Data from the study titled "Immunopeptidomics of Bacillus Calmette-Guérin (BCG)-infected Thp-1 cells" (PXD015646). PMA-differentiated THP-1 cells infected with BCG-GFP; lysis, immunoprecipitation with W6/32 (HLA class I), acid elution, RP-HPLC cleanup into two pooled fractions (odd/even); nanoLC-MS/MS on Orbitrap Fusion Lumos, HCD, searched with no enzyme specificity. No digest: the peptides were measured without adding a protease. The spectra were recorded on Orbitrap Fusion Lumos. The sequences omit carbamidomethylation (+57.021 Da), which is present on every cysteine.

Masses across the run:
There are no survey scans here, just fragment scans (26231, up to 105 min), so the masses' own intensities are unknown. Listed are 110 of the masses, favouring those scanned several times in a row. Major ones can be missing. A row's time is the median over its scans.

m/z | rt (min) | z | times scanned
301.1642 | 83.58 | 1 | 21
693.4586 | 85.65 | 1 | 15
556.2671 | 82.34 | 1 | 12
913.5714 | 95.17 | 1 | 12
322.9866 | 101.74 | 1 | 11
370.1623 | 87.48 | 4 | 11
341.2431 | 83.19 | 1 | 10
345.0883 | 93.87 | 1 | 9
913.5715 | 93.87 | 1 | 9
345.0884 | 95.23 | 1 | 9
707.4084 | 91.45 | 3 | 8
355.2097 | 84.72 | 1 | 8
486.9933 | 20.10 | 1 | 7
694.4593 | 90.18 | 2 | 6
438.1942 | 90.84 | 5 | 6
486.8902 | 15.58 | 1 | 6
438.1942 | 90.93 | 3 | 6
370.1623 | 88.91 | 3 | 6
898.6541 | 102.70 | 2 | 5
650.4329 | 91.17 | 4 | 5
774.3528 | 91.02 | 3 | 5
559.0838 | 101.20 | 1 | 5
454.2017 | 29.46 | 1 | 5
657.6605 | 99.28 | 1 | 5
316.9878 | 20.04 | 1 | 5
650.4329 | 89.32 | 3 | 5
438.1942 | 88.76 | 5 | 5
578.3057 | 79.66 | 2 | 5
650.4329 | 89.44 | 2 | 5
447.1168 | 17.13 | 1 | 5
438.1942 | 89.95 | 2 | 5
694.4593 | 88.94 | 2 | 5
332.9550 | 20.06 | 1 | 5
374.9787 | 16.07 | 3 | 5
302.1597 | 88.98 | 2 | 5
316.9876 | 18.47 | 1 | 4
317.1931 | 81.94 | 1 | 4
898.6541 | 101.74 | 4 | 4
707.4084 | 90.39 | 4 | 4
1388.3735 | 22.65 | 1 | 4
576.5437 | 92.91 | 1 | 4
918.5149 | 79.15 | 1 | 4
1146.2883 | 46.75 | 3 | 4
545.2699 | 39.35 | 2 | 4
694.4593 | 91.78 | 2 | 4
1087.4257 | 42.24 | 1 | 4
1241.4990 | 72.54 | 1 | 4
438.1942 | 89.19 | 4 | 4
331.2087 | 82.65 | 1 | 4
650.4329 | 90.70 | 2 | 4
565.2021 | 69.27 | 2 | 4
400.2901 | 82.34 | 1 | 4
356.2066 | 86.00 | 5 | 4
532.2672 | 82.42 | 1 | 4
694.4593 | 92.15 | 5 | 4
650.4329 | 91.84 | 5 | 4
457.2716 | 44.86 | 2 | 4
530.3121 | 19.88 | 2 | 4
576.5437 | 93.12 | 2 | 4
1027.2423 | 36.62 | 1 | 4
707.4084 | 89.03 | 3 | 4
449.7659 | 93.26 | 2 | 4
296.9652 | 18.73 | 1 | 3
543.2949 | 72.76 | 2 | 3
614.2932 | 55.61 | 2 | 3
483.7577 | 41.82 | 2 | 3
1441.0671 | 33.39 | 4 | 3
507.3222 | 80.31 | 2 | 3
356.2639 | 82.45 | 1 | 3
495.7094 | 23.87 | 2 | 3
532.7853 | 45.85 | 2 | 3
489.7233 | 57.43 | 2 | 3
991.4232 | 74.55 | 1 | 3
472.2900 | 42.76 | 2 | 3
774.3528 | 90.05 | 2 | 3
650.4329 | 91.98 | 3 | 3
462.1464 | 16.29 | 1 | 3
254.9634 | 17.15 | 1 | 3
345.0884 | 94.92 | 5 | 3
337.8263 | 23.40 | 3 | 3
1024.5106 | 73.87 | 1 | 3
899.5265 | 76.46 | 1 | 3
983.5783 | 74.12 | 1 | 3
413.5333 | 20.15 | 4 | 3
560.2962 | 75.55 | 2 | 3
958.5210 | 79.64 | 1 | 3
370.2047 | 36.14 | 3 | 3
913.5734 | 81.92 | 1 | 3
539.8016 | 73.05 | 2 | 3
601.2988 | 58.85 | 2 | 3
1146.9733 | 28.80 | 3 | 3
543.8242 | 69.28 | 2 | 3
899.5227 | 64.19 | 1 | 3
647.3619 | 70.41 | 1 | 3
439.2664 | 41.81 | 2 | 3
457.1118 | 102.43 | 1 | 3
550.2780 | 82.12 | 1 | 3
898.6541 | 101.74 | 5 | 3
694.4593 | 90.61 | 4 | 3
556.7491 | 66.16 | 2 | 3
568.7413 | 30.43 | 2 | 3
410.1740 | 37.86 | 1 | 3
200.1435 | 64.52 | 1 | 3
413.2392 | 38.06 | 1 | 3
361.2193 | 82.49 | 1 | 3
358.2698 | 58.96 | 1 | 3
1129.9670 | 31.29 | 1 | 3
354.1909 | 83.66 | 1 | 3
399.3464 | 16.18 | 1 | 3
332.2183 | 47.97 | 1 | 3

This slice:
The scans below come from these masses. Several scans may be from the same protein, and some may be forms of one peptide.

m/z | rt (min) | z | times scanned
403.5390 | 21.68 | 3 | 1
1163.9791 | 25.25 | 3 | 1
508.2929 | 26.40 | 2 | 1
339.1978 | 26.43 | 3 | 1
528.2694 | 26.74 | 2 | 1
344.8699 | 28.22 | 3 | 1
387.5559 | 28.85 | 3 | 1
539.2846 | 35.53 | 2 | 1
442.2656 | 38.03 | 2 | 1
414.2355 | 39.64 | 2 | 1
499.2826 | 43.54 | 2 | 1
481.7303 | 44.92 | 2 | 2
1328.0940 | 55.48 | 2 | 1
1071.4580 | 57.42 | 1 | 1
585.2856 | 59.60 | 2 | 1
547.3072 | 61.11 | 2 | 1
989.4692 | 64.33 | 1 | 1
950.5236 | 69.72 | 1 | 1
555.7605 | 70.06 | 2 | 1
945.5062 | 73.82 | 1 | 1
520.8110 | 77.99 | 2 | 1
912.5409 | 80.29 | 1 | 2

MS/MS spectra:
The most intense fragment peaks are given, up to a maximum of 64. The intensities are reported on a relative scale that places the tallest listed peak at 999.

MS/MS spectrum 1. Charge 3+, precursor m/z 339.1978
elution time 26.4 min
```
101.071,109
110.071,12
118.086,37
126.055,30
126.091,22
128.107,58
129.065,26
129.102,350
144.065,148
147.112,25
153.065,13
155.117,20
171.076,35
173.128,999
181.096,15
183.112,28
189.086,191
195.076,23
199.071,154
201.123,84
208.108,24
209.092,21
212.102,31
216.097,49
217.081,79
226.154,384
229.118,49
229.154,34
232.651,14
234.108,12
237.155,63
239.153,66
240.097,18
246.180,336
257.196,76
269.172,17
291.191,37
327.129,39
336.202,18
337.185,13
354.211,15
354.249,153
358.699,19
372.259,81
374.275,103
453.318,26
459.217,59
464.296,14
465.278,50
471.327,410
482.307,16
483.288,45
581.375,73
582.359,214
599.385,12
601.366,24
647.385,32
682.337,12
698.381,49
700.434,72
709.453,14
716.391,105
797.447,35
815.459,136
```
Hits:
- SLDTQPKKV (0.99)
Matched peaks: 101.07 is immonium Q; 118.09 is y(1); 173.13 is a(2); 183.11 is b(2)-H2O; 189.09 is internal DT-CO; 199.07 is internal DT-H2O; 201.12 is b(2); 217.08 is internal DT; 226.15 is internal PK; 229.12 is internal LD; 229.15 is y(2)-NH3; 246.18 is y(2); 257.20 is internal KK; 354.21 is internal QPK; 354.25 is internal PKK; 374.28 is y(3); 453.32 is y(4)-H2O; 471.33 is y(4); 482.31 is internal QPKK; 582.36 is y(5)-NH3; 599.39 is y(5); 700.43 is y(6); 797.45 is y(7)-H2O; 815.46 is y(7)

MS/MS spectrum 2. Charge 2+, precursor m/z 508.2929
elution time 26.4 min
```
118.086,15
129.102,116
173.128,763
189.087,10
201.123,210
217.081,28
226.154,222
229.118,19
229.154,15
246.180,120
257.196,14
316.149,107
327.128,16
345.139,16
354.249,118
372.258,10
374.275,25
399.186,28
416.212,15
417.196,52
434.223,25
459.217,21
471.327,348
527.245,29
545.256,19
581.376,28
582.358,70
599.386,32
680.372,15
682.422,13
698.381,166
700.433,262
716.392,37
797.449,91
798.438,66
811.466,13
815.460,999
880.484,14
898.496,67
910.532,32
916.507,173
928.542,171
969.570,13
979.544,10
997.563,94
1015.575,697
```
Same neutral mass as scan 1, in a different charge state and at about the same time. The peaks in common include scan 1's b(2), y(1), y(2), y(3), y(4), y(5), y(6) and y(7).
Hits:
- SLDTQPKKV (0.99)
Matched peaks: 118.09 is y(1); 173.13 is a(2); 189.09 is internal DT-CO; 201.12 is b(2); 217.08 is internal DT; 226.15 is internal PK; 229.12 is internal LD; 229.15 is y(2)-NH3; 246.18 is y(2); 257.20 is internal KK; 316.15 is b(3); 327.13 is internal DTQ-H2O; 345.14 is internal DTQ; 354.25 is internal PKK; 374.28 is y(3); 399.19 is b(4)-H2O; 417.20 is b(4); 471.33 is y(4); 527.25 is b(5)-H2O; 545.26 is b(5); 582.36 is y(5)-NH3; 599.39 is y(5); 682.42 is y(6)-H2O; 700.43 is y(6); 797.45 is y(7)-H2O; 798.44 is y(7)-NH3; 815.46 is y(7); 880.48 is b(8)-H2O; 898.50 is b(8); 910.53 is y(8)-H2O; 928.54 is y(8); 1015.58 is precursor

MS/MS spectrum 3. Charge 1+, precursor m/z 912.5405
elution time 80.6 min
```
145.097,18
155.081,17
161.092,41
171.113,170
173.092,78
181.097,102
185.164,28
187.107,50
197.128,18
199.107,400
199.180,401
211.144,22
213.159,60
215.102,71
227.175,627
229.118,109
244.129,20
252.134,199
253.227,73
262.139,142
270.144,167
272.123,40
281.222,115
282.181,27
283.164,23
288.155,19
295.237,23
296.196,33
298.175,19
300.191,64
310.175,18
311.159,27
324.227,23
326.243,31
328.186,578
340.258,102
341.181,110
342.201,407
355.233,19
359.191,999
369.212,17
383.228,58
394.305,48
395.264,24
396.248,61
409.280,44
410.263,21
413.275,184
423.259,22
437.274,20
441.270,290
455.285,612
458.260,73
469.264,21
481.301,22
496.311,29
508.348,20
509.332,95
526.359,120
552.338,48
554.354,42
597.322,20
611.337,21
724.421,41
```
Hits:
- LLLDVPTAA (0.99)
Matched peaks: 145.10 is internal TA-CO; 155.08 is internal TA-H2O; 161.09 is y(2); 171.11 is internal PT-CO; 173.09 is internal TA; 181.10 is internal PT-H2O; 187.11 is internal DV-CO; 197.13 is internal VP; 199.11 is internal PT; 199.18 is a(2); 215.10 is internal DV; 227.18 is b(2); 229.12 is internal LD; 244.13 is y(3)-H2O; 252.13 is internal PTA-H2O; 262.14 is y(3); 270.14 is internal PTA; 298.18 is internal VPT; 328.19 is internal LDV; 340.26 is b(3); 341.18 is y(4)-H2O; 342.20 is internal LLD; 359.19 is y(4); 369.21 is internal VPTA; 437.27 is b(4)-H2O; 441.27 is internal LLDV; 455.29 is b(4); 458.26 is y(5); 526.36 is a(5); 554.35 is b(5)

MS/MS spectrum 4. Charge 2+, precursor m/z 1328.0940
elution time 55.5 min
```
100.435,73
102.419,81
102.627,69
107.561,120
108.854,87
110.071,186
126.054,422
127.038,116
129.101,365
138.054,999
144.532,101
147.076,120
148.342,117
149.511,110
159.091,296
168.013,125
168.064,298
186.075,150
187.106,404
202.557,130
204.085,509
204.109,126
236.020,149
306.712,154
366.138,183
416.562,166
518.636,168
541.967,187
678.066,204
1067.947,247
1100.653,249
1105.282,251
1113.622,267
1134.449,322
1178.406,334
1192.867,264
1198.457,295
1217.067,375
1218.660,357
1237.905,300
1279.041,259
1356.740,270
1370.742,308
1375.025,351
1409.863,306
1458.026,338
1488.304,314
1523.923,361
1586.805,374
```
Hits: unknown

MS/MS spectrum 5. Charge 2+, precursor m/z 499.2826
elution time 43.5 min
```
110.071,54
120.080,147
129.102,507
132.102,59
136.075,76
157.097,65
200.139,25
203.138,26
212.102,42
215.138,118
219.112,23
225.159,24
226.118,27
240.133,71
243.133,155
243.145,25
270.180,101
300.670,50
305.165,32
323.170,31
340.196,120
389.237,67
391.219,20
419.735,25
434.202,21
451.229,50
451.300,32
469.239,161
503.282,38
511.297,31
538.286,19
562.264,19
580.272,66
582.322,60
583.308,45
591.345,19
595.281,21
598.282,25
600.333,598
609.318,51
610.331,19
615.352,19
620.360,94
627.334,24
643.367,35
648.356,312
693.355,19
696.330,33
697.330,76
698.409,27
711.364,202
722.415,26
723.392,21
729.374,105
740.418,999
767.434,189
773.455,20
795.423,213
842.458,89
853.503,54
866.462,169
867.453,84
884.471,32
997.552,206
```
Hits:
- GSIPRHFAL (0.99)
Matched peaks: 110.07 is immonium H; 120.08 is immonium F; 132.10 is y(1); 203.14 is y(2); 240.13 is b(3)-H2O; 391.22 is internal PRH; 511.30 is b(5); 538.29 is internal PRHF; 620.36 is a(6); 643.37 is y(5); 648.36 is b(6); 723.39 is y(6)-NH3; 740.42 is y(6); 767.43 is a(7); 795.42 is b(7); 853.50 is y(7); 866.46 is b(8); 997.55 is precursor

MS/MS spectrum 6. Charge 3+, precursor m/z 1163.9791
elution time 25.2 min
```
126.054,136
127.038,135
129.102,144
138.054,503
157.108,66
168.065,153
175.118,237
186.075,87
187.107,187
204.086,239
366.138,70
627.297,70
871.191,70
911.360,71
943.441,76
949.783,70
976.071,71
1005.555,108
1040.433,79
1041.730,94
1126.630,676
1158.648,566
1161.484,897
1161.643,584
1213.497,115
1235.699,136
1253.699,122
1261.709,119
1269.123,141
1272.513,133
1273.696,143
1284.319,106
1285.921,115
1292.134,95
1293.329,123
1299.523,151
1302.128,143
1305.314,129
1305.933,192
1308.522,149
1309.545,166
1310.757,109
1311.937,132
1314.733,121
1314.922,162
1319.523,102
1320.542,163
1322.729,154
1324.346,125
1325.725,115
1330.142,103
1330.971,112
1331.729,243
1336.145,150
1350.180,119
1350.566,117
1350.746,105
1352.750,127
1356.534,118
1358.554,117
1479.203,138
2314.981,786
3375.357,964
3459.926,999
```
Hits: no peptide assigned

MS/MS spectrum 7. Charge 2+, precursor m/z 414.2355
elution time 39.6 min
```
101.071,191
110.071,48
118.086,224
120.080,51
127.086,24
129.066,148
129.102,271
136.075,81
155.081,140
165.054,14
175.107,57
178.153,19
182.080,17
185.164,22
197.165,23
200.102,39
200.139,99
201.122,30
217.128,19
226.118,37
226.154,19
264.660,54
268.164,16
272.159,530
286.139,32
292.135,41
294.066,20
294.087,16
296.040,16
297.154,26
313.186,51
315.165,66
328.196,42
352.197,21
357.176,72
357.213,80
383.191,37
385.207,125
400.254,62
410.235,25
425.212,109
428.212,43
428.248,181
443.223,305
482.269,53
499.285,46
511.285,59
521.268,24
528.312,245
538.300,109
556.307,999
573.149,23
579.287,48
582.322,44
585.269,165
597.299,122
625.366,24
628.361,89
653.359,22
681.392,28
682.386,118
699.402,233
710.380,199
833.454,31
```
Hits:
- GAAKDLPGV (0.99)
Matched peaks: 101.07 is a(2); 118.09 is y(1); 127.09 is internal PG-CO; 129.07 is b(2); 155.08 is internal PG; 175.11 is y(2); 200.10 is b(3); 200.14 is internal AK; 268.16 is internal LPG; 272.16 is y(3); 315.17 is internal AKD; 328.20 is b(4); 357.21 is internal KDL; 383.19 is internal DLPG; 425.21 is b(5)-H2O; 428.25 is internal AKDL; 443.22 is b(5); 528.31 is a(6); 538.30 is b(6)-H2O; 556.31 is b(6); 625.37 is a(7); 628.36 is y(6); 653.36 is b(7); 681.39 is y(7)-H2O; 682.39 is a(8); 699.40 is y(7); 710.38 is b(8)

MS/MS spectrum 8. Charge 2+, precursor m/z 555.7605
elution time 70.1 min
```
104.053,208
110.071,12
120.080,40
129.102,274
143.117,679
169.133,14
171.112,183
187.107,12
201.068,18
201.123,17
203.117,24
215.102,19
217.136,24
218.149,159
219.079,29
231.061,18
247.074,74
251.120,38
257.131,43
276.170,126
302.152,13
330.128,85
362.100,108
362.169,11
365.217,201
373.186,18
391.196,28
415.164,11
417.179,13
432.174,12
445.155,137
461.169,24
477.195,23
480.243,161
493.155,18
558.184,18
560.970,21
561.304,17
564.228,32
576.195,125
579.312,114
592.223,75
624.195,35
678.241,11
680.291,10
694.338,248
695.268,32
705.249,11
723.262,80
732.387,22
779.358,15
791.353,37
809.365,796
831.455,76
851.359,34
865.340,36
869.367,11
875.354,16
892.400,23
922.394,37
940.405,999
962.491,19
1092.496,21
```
Hits:
- GLMDDVDFKA (0.99)
Matched peaks: 104.05 is immonium M; 120.08 is immonium F; 143.12 is a(2); 171.11 is b(2); 187.11 is internal DV-CO; 201.12 is y(2)-NH3; 215.10 is internal DV; 218.15 is y(2); 219.08 is internal MD-CO; 231.06 is internal DD; 247.07 is internal MD; 276.17 is internal FK; 302.15 is b(3); 330.13 is internal DDV; 362.10 is internal MDD; 362.17 is internal VDF; 365.22 is y(3); 391.20 is internal DFK; 417.18 is b(4); 445.16 is internal DDVD; 461.17 is internal MDDV; 477.20 is internal DVDF; 480.24 is y(4); 561.30 is y(5)-H2O; 579.31 is y(5); 694.34 is y(6); 791.35 is y(7)-H2O; 809.37 is y(7); 875.35 is b(8)-H2O; 922.39 is y(8)-H2O; 940.41 is y(8)

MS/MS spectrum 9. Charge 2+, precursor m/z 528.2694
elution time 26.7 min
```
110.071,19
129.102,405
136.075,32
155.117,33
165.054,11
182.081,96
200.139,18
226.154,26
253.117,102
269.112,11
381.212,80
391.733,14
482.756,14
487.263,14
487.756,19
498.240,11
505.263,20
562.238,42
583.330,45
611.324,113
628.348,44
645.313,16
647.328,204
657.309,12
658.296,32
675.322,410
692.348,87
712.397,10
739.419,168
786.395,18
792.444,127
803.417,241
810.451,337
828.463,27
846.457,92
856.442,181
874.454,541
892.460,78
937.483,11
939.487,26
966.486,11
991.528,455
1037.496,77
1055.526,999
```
Hits:
- NGRM[+15.9949]SIKAY (0.99)
Matched peaks: 136.08 is immonium Y; 182.08 is y(1); 253.12 is y(2); 381.21 is y(3); 498.24 is b(5)-CH4SO; 562.24 is b(5); 611.32 is b(6)-CH4SO; 647.33 is a(6); 657.31 is b(6)-H2O; 658.30 is b(6)-NH3; 675.32 is b(6); 739.42 is b(7)-CH4SO; 786.40 is b(7)-NH3; 803.42 is b(7); 810.45 is b(8)-CH4SO; 846.46 is a(8); 856.44 is b(8)-H2O; 874.45 is b(8); 1055.53 is precursor

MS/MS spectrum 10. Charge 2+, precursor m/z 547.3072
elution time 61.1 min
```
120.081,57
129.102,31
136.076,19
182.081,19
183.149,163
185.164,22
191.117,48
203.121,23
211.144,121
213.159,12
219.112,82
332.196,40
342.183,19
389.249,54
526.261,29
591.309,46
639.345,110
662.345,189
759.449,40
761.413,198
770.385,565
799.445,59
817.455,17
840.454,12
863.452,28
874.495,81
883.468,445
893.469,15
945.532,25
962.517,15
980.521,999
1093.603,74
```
Hits:
- IPIMLRSTY (0.99)
Matched peaks: 136.08 is immonium Y; 182.08 is y(1); 183.15 is a(2); 211.14 is b(2); 342.18 is internal PIM; 526.26 is y(4); 639.35 is y(5); 770.39 is y(6); 883.47 is y(7); 962.52 is y(8)-H2O; 980.52 is y(8); 1093.60 is precursor

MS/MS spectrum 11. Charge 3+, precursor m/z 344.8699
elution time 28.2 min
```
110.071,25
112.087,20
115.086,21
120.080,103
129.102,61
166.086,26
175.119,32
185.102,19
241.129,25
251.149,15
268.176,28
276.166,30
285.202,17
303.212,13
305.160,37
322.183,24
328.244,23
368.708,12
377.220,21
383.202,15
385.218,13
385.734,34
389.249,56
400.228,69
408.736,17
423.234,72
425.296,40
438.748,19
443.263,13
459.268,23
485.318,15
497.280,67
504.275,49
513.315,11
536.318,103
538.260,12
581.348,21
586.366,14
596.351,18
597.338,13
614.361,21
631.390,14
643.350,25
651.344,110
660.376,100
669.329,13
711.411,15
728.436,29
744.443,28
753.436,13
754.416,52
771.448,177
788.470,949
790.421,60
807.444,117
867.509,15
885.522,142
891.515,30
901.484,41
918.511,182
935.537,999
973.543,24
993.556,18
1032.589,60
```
Hits:
- PKRDLTRF (0.99)
Matched peaks: 112.09 is immonium R-NH3; 120.08 is immonium F; 166.09 is y(1); 285.20 is internal KR; 305.16 is y(2)-NH3; 322.18 is y(2); 385.22 is internal RDL; 400.23 is internal KRD; 423.23 is y(3); 459.27 is y(7)-H2O^2; 497.28 is b(4); 513.32 is internal KRDL; 536.32 is y(4); 651.34 is y(5); 711.41 is b(6); 790.42 is y(6)-NH3; 807.44 is y(6); 867.51 is b(7); 918.51 is y(7)-NH3; 935.54 is y(7); 1032.59 is precursor

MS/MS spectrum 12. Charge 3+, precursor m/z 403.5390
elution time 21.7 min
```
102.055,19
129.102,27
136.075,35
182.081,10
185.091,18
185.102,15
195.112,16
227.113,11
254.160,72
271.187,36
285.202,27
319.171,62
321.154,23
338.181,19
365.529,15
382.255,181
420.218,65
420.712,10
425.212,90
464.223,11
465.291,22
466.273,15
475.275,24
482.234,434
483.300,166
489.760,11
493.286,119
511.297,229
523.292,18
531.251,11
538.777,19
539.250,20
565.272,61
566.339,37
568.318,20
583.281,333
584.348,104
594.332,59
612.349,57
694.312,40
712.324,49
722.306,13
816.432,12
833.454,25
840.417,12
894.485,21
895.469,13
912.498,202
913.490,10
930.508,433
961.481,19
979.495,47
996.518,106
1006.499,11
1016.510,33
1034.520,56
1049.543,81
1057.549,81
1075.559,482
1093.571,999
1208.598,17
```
Hits:
- DPRKETGSRY (0.99)
Matched peaks: 102.06 is immonium E; 136.08 is immonium Y; 182.08 is y(1); 185.09 is a(2); 254.16 is internal PR; 285.20 is internal RK; 321.15 is y(2)-NH3; 338.18 is y(2); 382.26 is internal PRK; 420.71 is y(7)^2; 425.21 is y(3); 464.22 is y(4)-H2O; 482.23 is y(4); 489.76 is y(8)-H2O^2; 511.30 is internal PRKE; 538.78 is y(9)-NH3^2; 565.27 is y(5)-H2O; 583.28 is y(5); 694.31 is y(6)-H2O; 712.32 is y(6); 840.42 is y(7); 979.50 is y(8)-NH3; 996.52 is y(8); 1075.56 is y(9)-H2O; 1093.57 is y(9); 1208.60 is precursor

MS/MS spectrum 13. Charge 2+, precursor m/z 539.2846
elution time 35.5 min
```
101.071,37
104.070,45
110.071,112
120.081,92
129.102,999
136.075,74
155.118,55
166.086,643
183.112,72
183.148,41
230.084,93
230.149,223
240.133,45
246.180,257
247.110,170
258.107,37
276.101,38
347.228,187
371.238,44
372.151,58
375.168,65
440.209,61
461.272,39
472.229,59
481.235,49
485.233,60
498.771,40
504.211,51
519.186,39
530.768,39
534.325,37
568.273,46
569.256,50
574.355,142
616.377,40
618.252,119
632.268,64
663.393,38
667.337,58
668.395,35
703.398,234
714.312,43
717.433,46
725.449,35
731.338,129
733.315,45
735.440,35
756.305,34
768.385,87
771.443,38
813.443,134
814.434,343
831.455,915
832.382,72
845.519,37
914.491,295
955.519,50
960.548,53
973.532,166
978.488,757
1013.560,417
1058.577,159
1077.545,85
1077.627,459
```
Hits:
- VM[+15.9949]QENITKV (0.99)
Matched peaks: 101.07 is immonium Q; 183.11 is b(2)-CH4SO; 230.15 is internal TK; 246.18 is y(2); 247.11 is b(2); 258.11 is internal QE; 276.10 is internal M[+15.9949]Q; 347.23 is y(3); 372.15 is internal QEN; 375.17 is b(3); 440.21 is b(4)-CH4SO; 472.23 is b(8)-NH3^2; 481.24 is y(8)-NH3^2; 485.23 is internal QENI; 504.21 is b(4); 519.19 is internal M[+15.9949]QEN; 530.77 is precursor-NH3^2; 574.36 is y(5); 618.25 is b(5); 667.34 is b(6)-CH4SO; 703.40 is y(6); 714.31 is b(6)-NH3; 731.34 is b(6); 768.39 is b(7)-CH4SO; 813.44 is y(7)-H2O; 814.43 is y(7)-NH3; 831.46 is y(7); 832.38 is b(7); 914.49 is y(8)-CH4SO; 978.49 is y(8)

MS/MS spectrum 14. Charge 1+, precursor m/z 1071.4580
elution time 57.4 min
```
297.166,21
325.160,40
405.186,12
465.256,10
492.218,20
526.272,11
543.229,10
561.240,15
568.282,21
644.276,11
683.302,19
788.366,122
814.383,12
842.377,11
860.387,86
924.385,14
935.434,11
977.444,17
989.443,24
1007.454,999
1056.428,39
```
Hits:
- [-17.0265]-QGRPSSM[+15.9949]YF (0.60)
- none of these (0.40)
Matched peaks: 297.17 is a(3); 325.16 is b(3); 405.19 is b(4)-NH3; 492.22 is b(5)-NH3; 683.30 is y(6)-CH4SO; 842.38 is b(8)-CH4SO; 1007.45 is precursor-CH4SO

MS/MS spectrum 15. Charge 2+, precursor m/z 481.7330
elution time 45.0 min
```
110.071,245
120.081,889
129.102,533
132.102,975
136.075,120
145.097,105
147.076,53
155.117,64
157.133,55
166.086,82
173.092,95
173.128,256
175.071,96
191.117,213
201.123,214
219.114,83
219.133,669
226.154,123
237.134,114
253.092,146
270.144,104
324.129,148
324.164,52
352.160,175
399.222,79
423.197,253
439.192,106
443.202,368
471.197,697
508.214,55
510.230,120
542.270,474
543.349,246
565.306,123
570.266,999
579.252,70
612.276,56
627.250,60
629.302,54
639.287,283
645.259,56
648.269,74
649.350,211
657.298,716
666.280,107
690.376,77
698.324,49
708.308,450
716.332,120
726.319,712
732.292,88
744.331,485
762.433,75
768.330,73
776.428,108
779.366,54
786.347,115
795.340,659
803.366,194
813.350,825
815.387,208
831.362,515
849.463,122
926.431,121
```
Hits:
- FADHVSSSL (0.95)
Matched peaks: 110.07 is immonium H; 120.08 is immonium F; 132.10 is y(1); 147.08 is internal SS-CO; 175.07 is internal SS; 191.12 is a(2); 201.12 is y(2)-H2O; 219.11 is b(2); 219.13 is y(2); 237.13 is internal HV; 253.09 is internal DH; 324.13 is internal ADH; 324.16 is internal HVS; 352.16 is internal DHV; 423.20 is internal ADHV; 439.19 is internal DHVS; 443.20 is a(4); 471.20 is b(4); 542.27 is a(5); 570.27 is b(5); 629.30 is a(6); 639.29 is b(6)-H2O; 657.30 is b(6); 716.33 is a(7); 726.32 is b(7)-H2O; 744.33 is b(7); 803.37 is a(8); 813.35 is b(8)-H2O; 815.39 is y(8); 831.36 is b(8)

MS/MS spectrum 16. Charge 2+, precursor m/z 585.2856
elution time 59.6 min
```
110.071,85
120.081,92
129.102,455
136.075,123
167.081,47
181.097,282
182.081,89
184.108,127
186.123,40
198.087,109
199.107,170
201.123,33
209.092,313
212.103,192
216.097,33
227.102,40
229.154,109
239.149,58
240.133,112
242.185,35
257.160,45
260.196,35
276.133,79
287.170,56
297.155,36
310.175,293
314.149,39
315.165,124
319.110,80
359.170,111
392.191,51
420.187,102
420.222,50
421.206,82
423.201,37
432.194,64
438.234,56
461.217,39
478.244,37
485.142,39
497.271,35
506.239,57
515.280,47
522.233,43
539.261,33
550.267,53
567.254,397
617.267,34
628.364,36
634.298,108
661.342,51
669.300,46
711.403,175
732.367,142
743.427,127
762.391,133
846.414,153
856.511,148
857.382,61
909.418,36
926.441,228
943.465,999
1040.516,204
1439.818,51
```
Hits:
- EPPNFFQKY (0.99)
Matched peaks: 120.08 is immonium F; 136.08 is immonium Y; 182.08 is y(1); 184.11 is internal PN-CO; 199.11 is a(2); 209.09 is b(2)-H2O; 212.10 is internal PN; 227.10 is b(2); 257.16 is internal QK; 276.13 is internal FQ; 310.18 is y(2); 359.17 is internal PNF; 420.19 is b(4)-H2O; 420.22 is y(3)-H2O; 421.21 is y(3)-NH3; 423.20 is internal FFQ; 438.23 is y(3); 506.24 is internal PNFF; 567.25 is b(5)-H2O; 634.30 is internal PNFFQ; 732.37 is y(5); 762.39 is internal PNFFQK; 846.41 is y(6); 926.44 is y(7)-NH3; 943.47 is y(7); 1040.52 is y(8)

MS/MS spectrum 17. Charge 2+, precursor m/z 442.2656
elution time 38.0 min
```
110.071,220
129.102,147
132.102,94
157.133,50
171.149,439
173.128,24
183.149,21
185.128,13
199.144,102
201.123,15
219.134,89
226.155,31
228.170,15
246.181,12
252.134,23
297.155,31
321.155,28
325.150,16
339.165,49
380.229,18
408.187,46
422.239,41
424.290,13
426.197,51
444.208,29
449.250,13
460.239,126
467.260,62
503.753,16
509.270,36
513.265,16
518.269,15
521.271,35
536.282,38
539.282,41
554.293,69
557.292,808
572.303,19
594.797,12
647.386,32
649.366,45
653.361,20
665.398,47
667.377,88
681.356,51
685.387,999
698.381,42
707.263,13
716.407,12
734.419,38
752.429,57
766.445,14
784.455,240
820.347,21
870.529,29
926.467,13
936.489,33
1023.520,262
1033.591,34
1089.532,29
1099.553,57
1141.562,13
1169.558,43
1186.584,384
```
Hits:
- VVKPPGSSL (0.99)
Matched peaks: 132.10 is y(1); 171.15 is a(2); 199.14 is b(2); 201.12 is y(2)-H2O; 219.13 is y(2); 226.16 is internal KP; 228.17 is internal VK; 252.13 is internal PPG; 339.17 is internal PPGS; 380.23 is internal KPPG; 424.29 is b(4); 426.20 is internal PPGSS; 460.24 is y(5); 539.28 is y(6)-H2O; 557.29 is y(6); 647.39 is b(7)-H2O; 665.40 is b(7); 667.38 is y(7)-H2O; 685.39 is y(7); 734.42 is b(8)-H2O; 752.43 is b(8); 766.45 is y(8)-H2O; 784.46 is y(8)

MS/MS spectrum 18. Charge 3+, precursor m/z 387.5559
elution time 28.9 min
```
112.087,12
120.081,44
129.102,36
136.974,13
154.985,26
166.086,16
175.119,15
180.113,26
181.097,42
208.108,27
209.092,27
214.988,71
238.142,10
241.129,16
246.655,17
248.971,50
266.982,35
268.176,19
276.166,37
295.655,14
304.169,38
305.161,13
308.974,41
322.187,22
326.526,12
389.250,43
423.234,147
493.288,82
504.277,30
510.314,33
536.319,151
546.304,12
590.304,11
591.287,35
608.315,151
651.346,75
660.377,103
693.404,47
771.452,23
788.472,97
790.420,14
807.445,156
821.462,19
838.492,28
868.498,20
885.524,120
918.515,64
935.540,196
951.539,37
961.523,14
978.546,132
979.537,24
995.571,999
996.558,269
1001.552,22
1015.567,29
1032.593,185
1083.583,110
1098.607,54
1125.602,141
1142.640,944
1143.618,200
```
Compared with scan 11, the neutral mass is about 128.06 Da heavier. Recurring here: that scan's y(1), y(2), y(3), y(4), y(5), y(6) and y(7). Moved by the same mass: scan 11's b(7) to 995.57 (b(8) here).
Hits:
- QPKRDLTRF (0.99)
Matched peaks: 112.09 is immonium R-NH3; 120.08 is immonium F; 166.09 is y(1); 208.11 is b(2)-H2O; 209.09 is b(2)-NH3; 246.66 is b(4)-H2O^2; 304.17 is b(5)-H2O^2; 305.16 is y(2)-NH3; 322.19 is y(2); 423.23 is y(3); 493.29 is b(4)-NH3; 510.31 is b(4); 536.32 is y(4); 608.32 is b(5)-NH3; 651.35 is y(5); 790.42 is y(6)-NH3; 807.45 is y(6); 821.46 is b(7)-H2O; 918.52 is y(7)-NH3; 935.54 is y(7); 978.55 is b(8)-NH3; 995.57 is b(8); 1015.57 is y(8)-NH3; 1032.59 is y(8)

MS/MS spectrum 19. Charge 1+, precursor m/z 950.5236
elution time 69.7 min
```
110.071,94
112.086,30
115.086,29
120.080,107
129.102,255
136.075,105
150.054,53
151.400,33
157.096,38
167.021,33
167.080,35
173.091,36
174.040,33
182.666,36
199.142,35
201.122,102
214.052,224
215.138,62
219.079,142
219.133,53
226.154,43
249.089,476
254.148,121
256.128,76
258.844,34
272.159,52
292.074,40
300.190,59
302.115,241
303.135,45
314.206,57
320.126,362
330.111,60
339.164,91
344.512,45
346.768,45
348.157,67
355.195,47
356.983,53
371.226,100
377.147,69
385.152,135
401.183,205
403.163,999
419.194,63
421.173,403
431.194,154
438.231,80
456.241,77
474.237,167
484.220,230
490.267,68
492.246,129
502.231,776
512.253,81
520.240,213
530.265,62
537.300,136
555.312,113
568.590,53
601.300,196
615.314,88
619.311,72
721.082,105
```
Hits:
- TM[+15.9949]ATVVLTV (0.95)
Matched peaks: 173.09 is internal AT; 199.14 is internal VV; 201.12 is y(2)-H2O; 215.14 is internal LT; 219.08 is internal M[+15.9949]A; 219.13 is y(2); 249.09 is b(2); 254.15 is internal ATV-H2O; 256.13 is b(3)-CH4SO; 272.16 is internal ATV; 300.19 is internal TVV; 314.21 is y(3)-H2O; 320.13 is b(3); 371.23 is internal ATVV; 403.16 is b(4)-H2O; 419.19 is internal M[+15.9949]ATV; 421.17 is b(4); 456.24 is b(5)-CH4SO; 492.25 is a(5); 502.23 is b(5)-H2O; 520.24 is b(5); 555.31 is b(6)-CH4SO; 601.30 is b(6)-H2O; 619.31 is b(6)

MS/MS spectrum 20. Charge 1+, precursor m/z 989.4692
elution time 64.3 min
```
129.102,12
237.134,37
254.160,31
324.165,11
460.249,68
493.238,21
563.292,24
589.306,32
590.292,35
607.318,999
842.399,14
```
Hits:
- [-17.0265]-QGVDPRSTF (0.60)
- none of these (0.40)
Matched peaks: 254.16 is internal PR; 493.24 is y(4)-NH3; 589.31 is y(5)-H2O; 590.29 is y(5)-NH3; 607.32 is y(5)

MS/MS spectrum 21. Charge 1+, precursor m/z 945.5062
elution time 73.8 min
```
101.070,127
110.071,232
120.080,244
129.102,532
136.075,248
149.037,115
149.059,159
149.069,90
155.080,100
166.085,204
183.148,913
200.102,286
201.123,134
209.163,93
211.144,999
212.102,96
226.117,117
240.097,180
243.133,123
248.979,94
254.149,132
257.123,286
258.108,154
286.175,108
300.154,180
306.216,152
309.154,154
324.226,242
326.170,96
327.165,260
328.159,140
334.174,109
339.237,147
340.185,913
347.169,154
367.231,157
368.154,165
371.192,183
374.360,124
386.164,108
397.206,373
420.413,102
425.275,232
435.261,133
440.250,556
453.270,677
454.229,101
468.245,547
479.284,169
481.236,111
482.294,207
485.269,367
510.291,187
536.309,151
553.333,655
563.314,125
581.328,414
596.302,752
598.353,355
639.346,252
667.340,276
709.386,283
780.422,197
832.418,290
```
Hits:
- LPLEGAQAF (0.95)
Matched peaks: 101.07 is immonium Q; 120.08 is immonium F; 166.09 is y(1); 183.15 is a(2); 211.14 is b(2); 240.10 is internal EGA-H2O; 257.12 is internal GAQ; 258.11 is internal EGA; 300.15 is internal LEG; 324.23 is b(3); 328.16 is internal GAQA; 340.19 is internal PLE; 347.17 is y(3)-H2O; 371.19 is internal LEGA; 386.16 is internal EGAQ; 397.21 is internal PLEG; 425.28 is a(4); 435.26 is b(4)-H2O; 453.27 is b(4); 468.25 is internal PLEGA; 482.29 is a(5); 510.29 is b(5); 553.33 is a(6); 563.31 is b(6)-H2O; 581.33 is b(6); 596.30 is internal PLEGAQ; 709.39 is b(7); 780.42 is b(8); 832.42 is y(8)

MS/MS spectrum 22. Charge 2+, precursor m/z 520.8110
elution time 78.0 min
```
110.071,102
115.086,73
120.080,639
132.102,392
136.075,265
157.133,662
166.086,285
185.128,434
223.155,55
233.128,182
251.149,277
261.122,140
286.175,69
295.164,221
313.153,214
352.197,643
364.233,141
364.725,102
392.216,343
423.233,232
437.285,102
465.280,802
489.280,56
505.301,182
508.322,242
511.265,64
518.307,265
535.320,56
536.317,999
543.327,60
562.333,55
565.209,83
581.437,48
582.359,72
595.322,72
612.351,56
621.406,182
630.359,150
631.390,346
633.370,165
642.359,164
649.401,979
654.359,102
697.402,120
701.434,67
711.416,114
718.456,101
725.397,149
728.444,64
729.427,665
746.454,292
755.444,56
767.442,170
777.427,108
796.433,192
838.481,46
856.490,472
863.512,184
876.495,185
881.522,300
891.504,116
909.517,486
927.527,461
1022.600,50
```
Hits:
- LATIHLPYL (0.99)
Matched peaks: 110.07 is immonium H; 132.10 is y(1); 136.08 is immonium Y; 157.13 is a(2); 185.13 is b(2); 223.16 is internal IH-CO; 233.13 is internal PY-CO; 251.15 is internal IH; 261.12 is internal PY; 286.18 is b(3); 295.16 is y(2); 352.20 is internal TIH; 364.23 is internal IHL; 364.73 is b(7)-H2O^2; 392.22 is y(3); 423.23 is internal ATIH; 465.28 is internal TIHL; 505.30 is y(4); 508.32 is a(5); 511.27 is internal HLPY; 518.31 is b(5)-H2O; 536.32 is b(5); 621.41 is a(6); 631.39 is b(6)-H2O; 642.36 is y(5); 649.40 is b(6); 718.46 is a(7); 728.44 is b(7)-H2O; 746.45 is b(7); 755.44 is y(6); 838.48 is y(7)-H2O; 856.49 is y(7); 881.52 is a(8); 891.50 is b(8)-H2O; 909.52 is b(8); 927.53 is y(8)

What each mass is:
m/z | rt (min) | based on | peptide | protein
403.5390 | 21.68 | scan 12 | DPRKETGSRY | USP19
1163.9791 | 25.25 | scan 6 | unlabelled | -
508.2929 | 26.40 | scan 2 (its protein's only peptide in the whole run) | SLDTQPKKV | TCF3 (rests on one peptide)
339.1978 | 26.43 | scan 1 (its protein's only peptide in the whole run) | SLDTQPKKV | TCF3 (rests on one peptide)
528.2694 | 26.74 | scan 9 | NGRM[+15.9949]SIKAY | EIF3F
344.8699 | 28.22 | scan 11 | PKRDLTRF | RPL7A
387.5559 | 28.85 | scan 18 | QPKRDLTRF | RPL7A
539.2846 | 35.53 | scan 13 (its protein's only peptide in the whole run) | VM[+15.9949]QENITKV | VAMP4 (rests on one peptide)
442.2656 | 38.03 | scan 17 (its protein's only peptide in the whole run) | VVKPPGSSL | BAP1 (rests on one peptide)
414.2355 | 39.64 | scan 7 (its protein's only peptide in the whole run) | GAAKDLPGV | ISY1 (rests on one peptide)
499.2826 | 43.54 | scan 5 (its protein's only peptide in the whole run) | GSIPRHFAL | SRPK2 (rests on one peptide)
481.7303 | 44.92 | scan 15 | FADHVSSSL | VIRMA
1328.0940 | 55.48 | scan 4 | unlabelled | -
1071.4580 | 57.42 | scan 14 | [-17.0265]-QGRPSSM[+15.9949]YF (uncertain) | UPF1, if the peptide is right
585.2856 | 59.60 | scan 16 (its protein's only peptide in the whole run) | EPPNFFQKY | PAPOLG (rests on one peptide)
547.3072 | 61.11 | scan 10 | IPIMLRSTY | POLR2B
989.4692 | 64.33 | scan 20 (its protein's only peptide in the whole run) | [-17.0265]-QGVDPRSTF (uncertain) | ESPL1, if the peptide is right (rests on one peptide)
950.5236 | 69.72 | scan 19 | TM[+15.9949]ATVVLTV | TAPBP
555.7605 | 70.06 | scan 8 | GLMDDVDFKA | HYOU1
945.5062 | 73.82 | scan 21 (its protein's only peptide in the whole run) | LPLEGAQAF | NUDT14 (rests on one peptide)
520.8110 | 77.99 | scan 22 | LATIHLPYL | TAPBP
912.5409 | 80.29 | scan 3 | LLLDVPTAA | IFI30

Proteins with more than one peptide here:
- Scans 11 and 18: 2 peptides of Large ribosomal subunit protein eL8 (RPL7A, P62424, Homo sapiens). These scans cover residues 46-54 of its 266 residues.
- Scans 19 and 22: 2 peptides of Tapasin (TAPBP, O15533, Homo sapiens). These scans cover residues 153-161 and 270-278 of its 448 residues.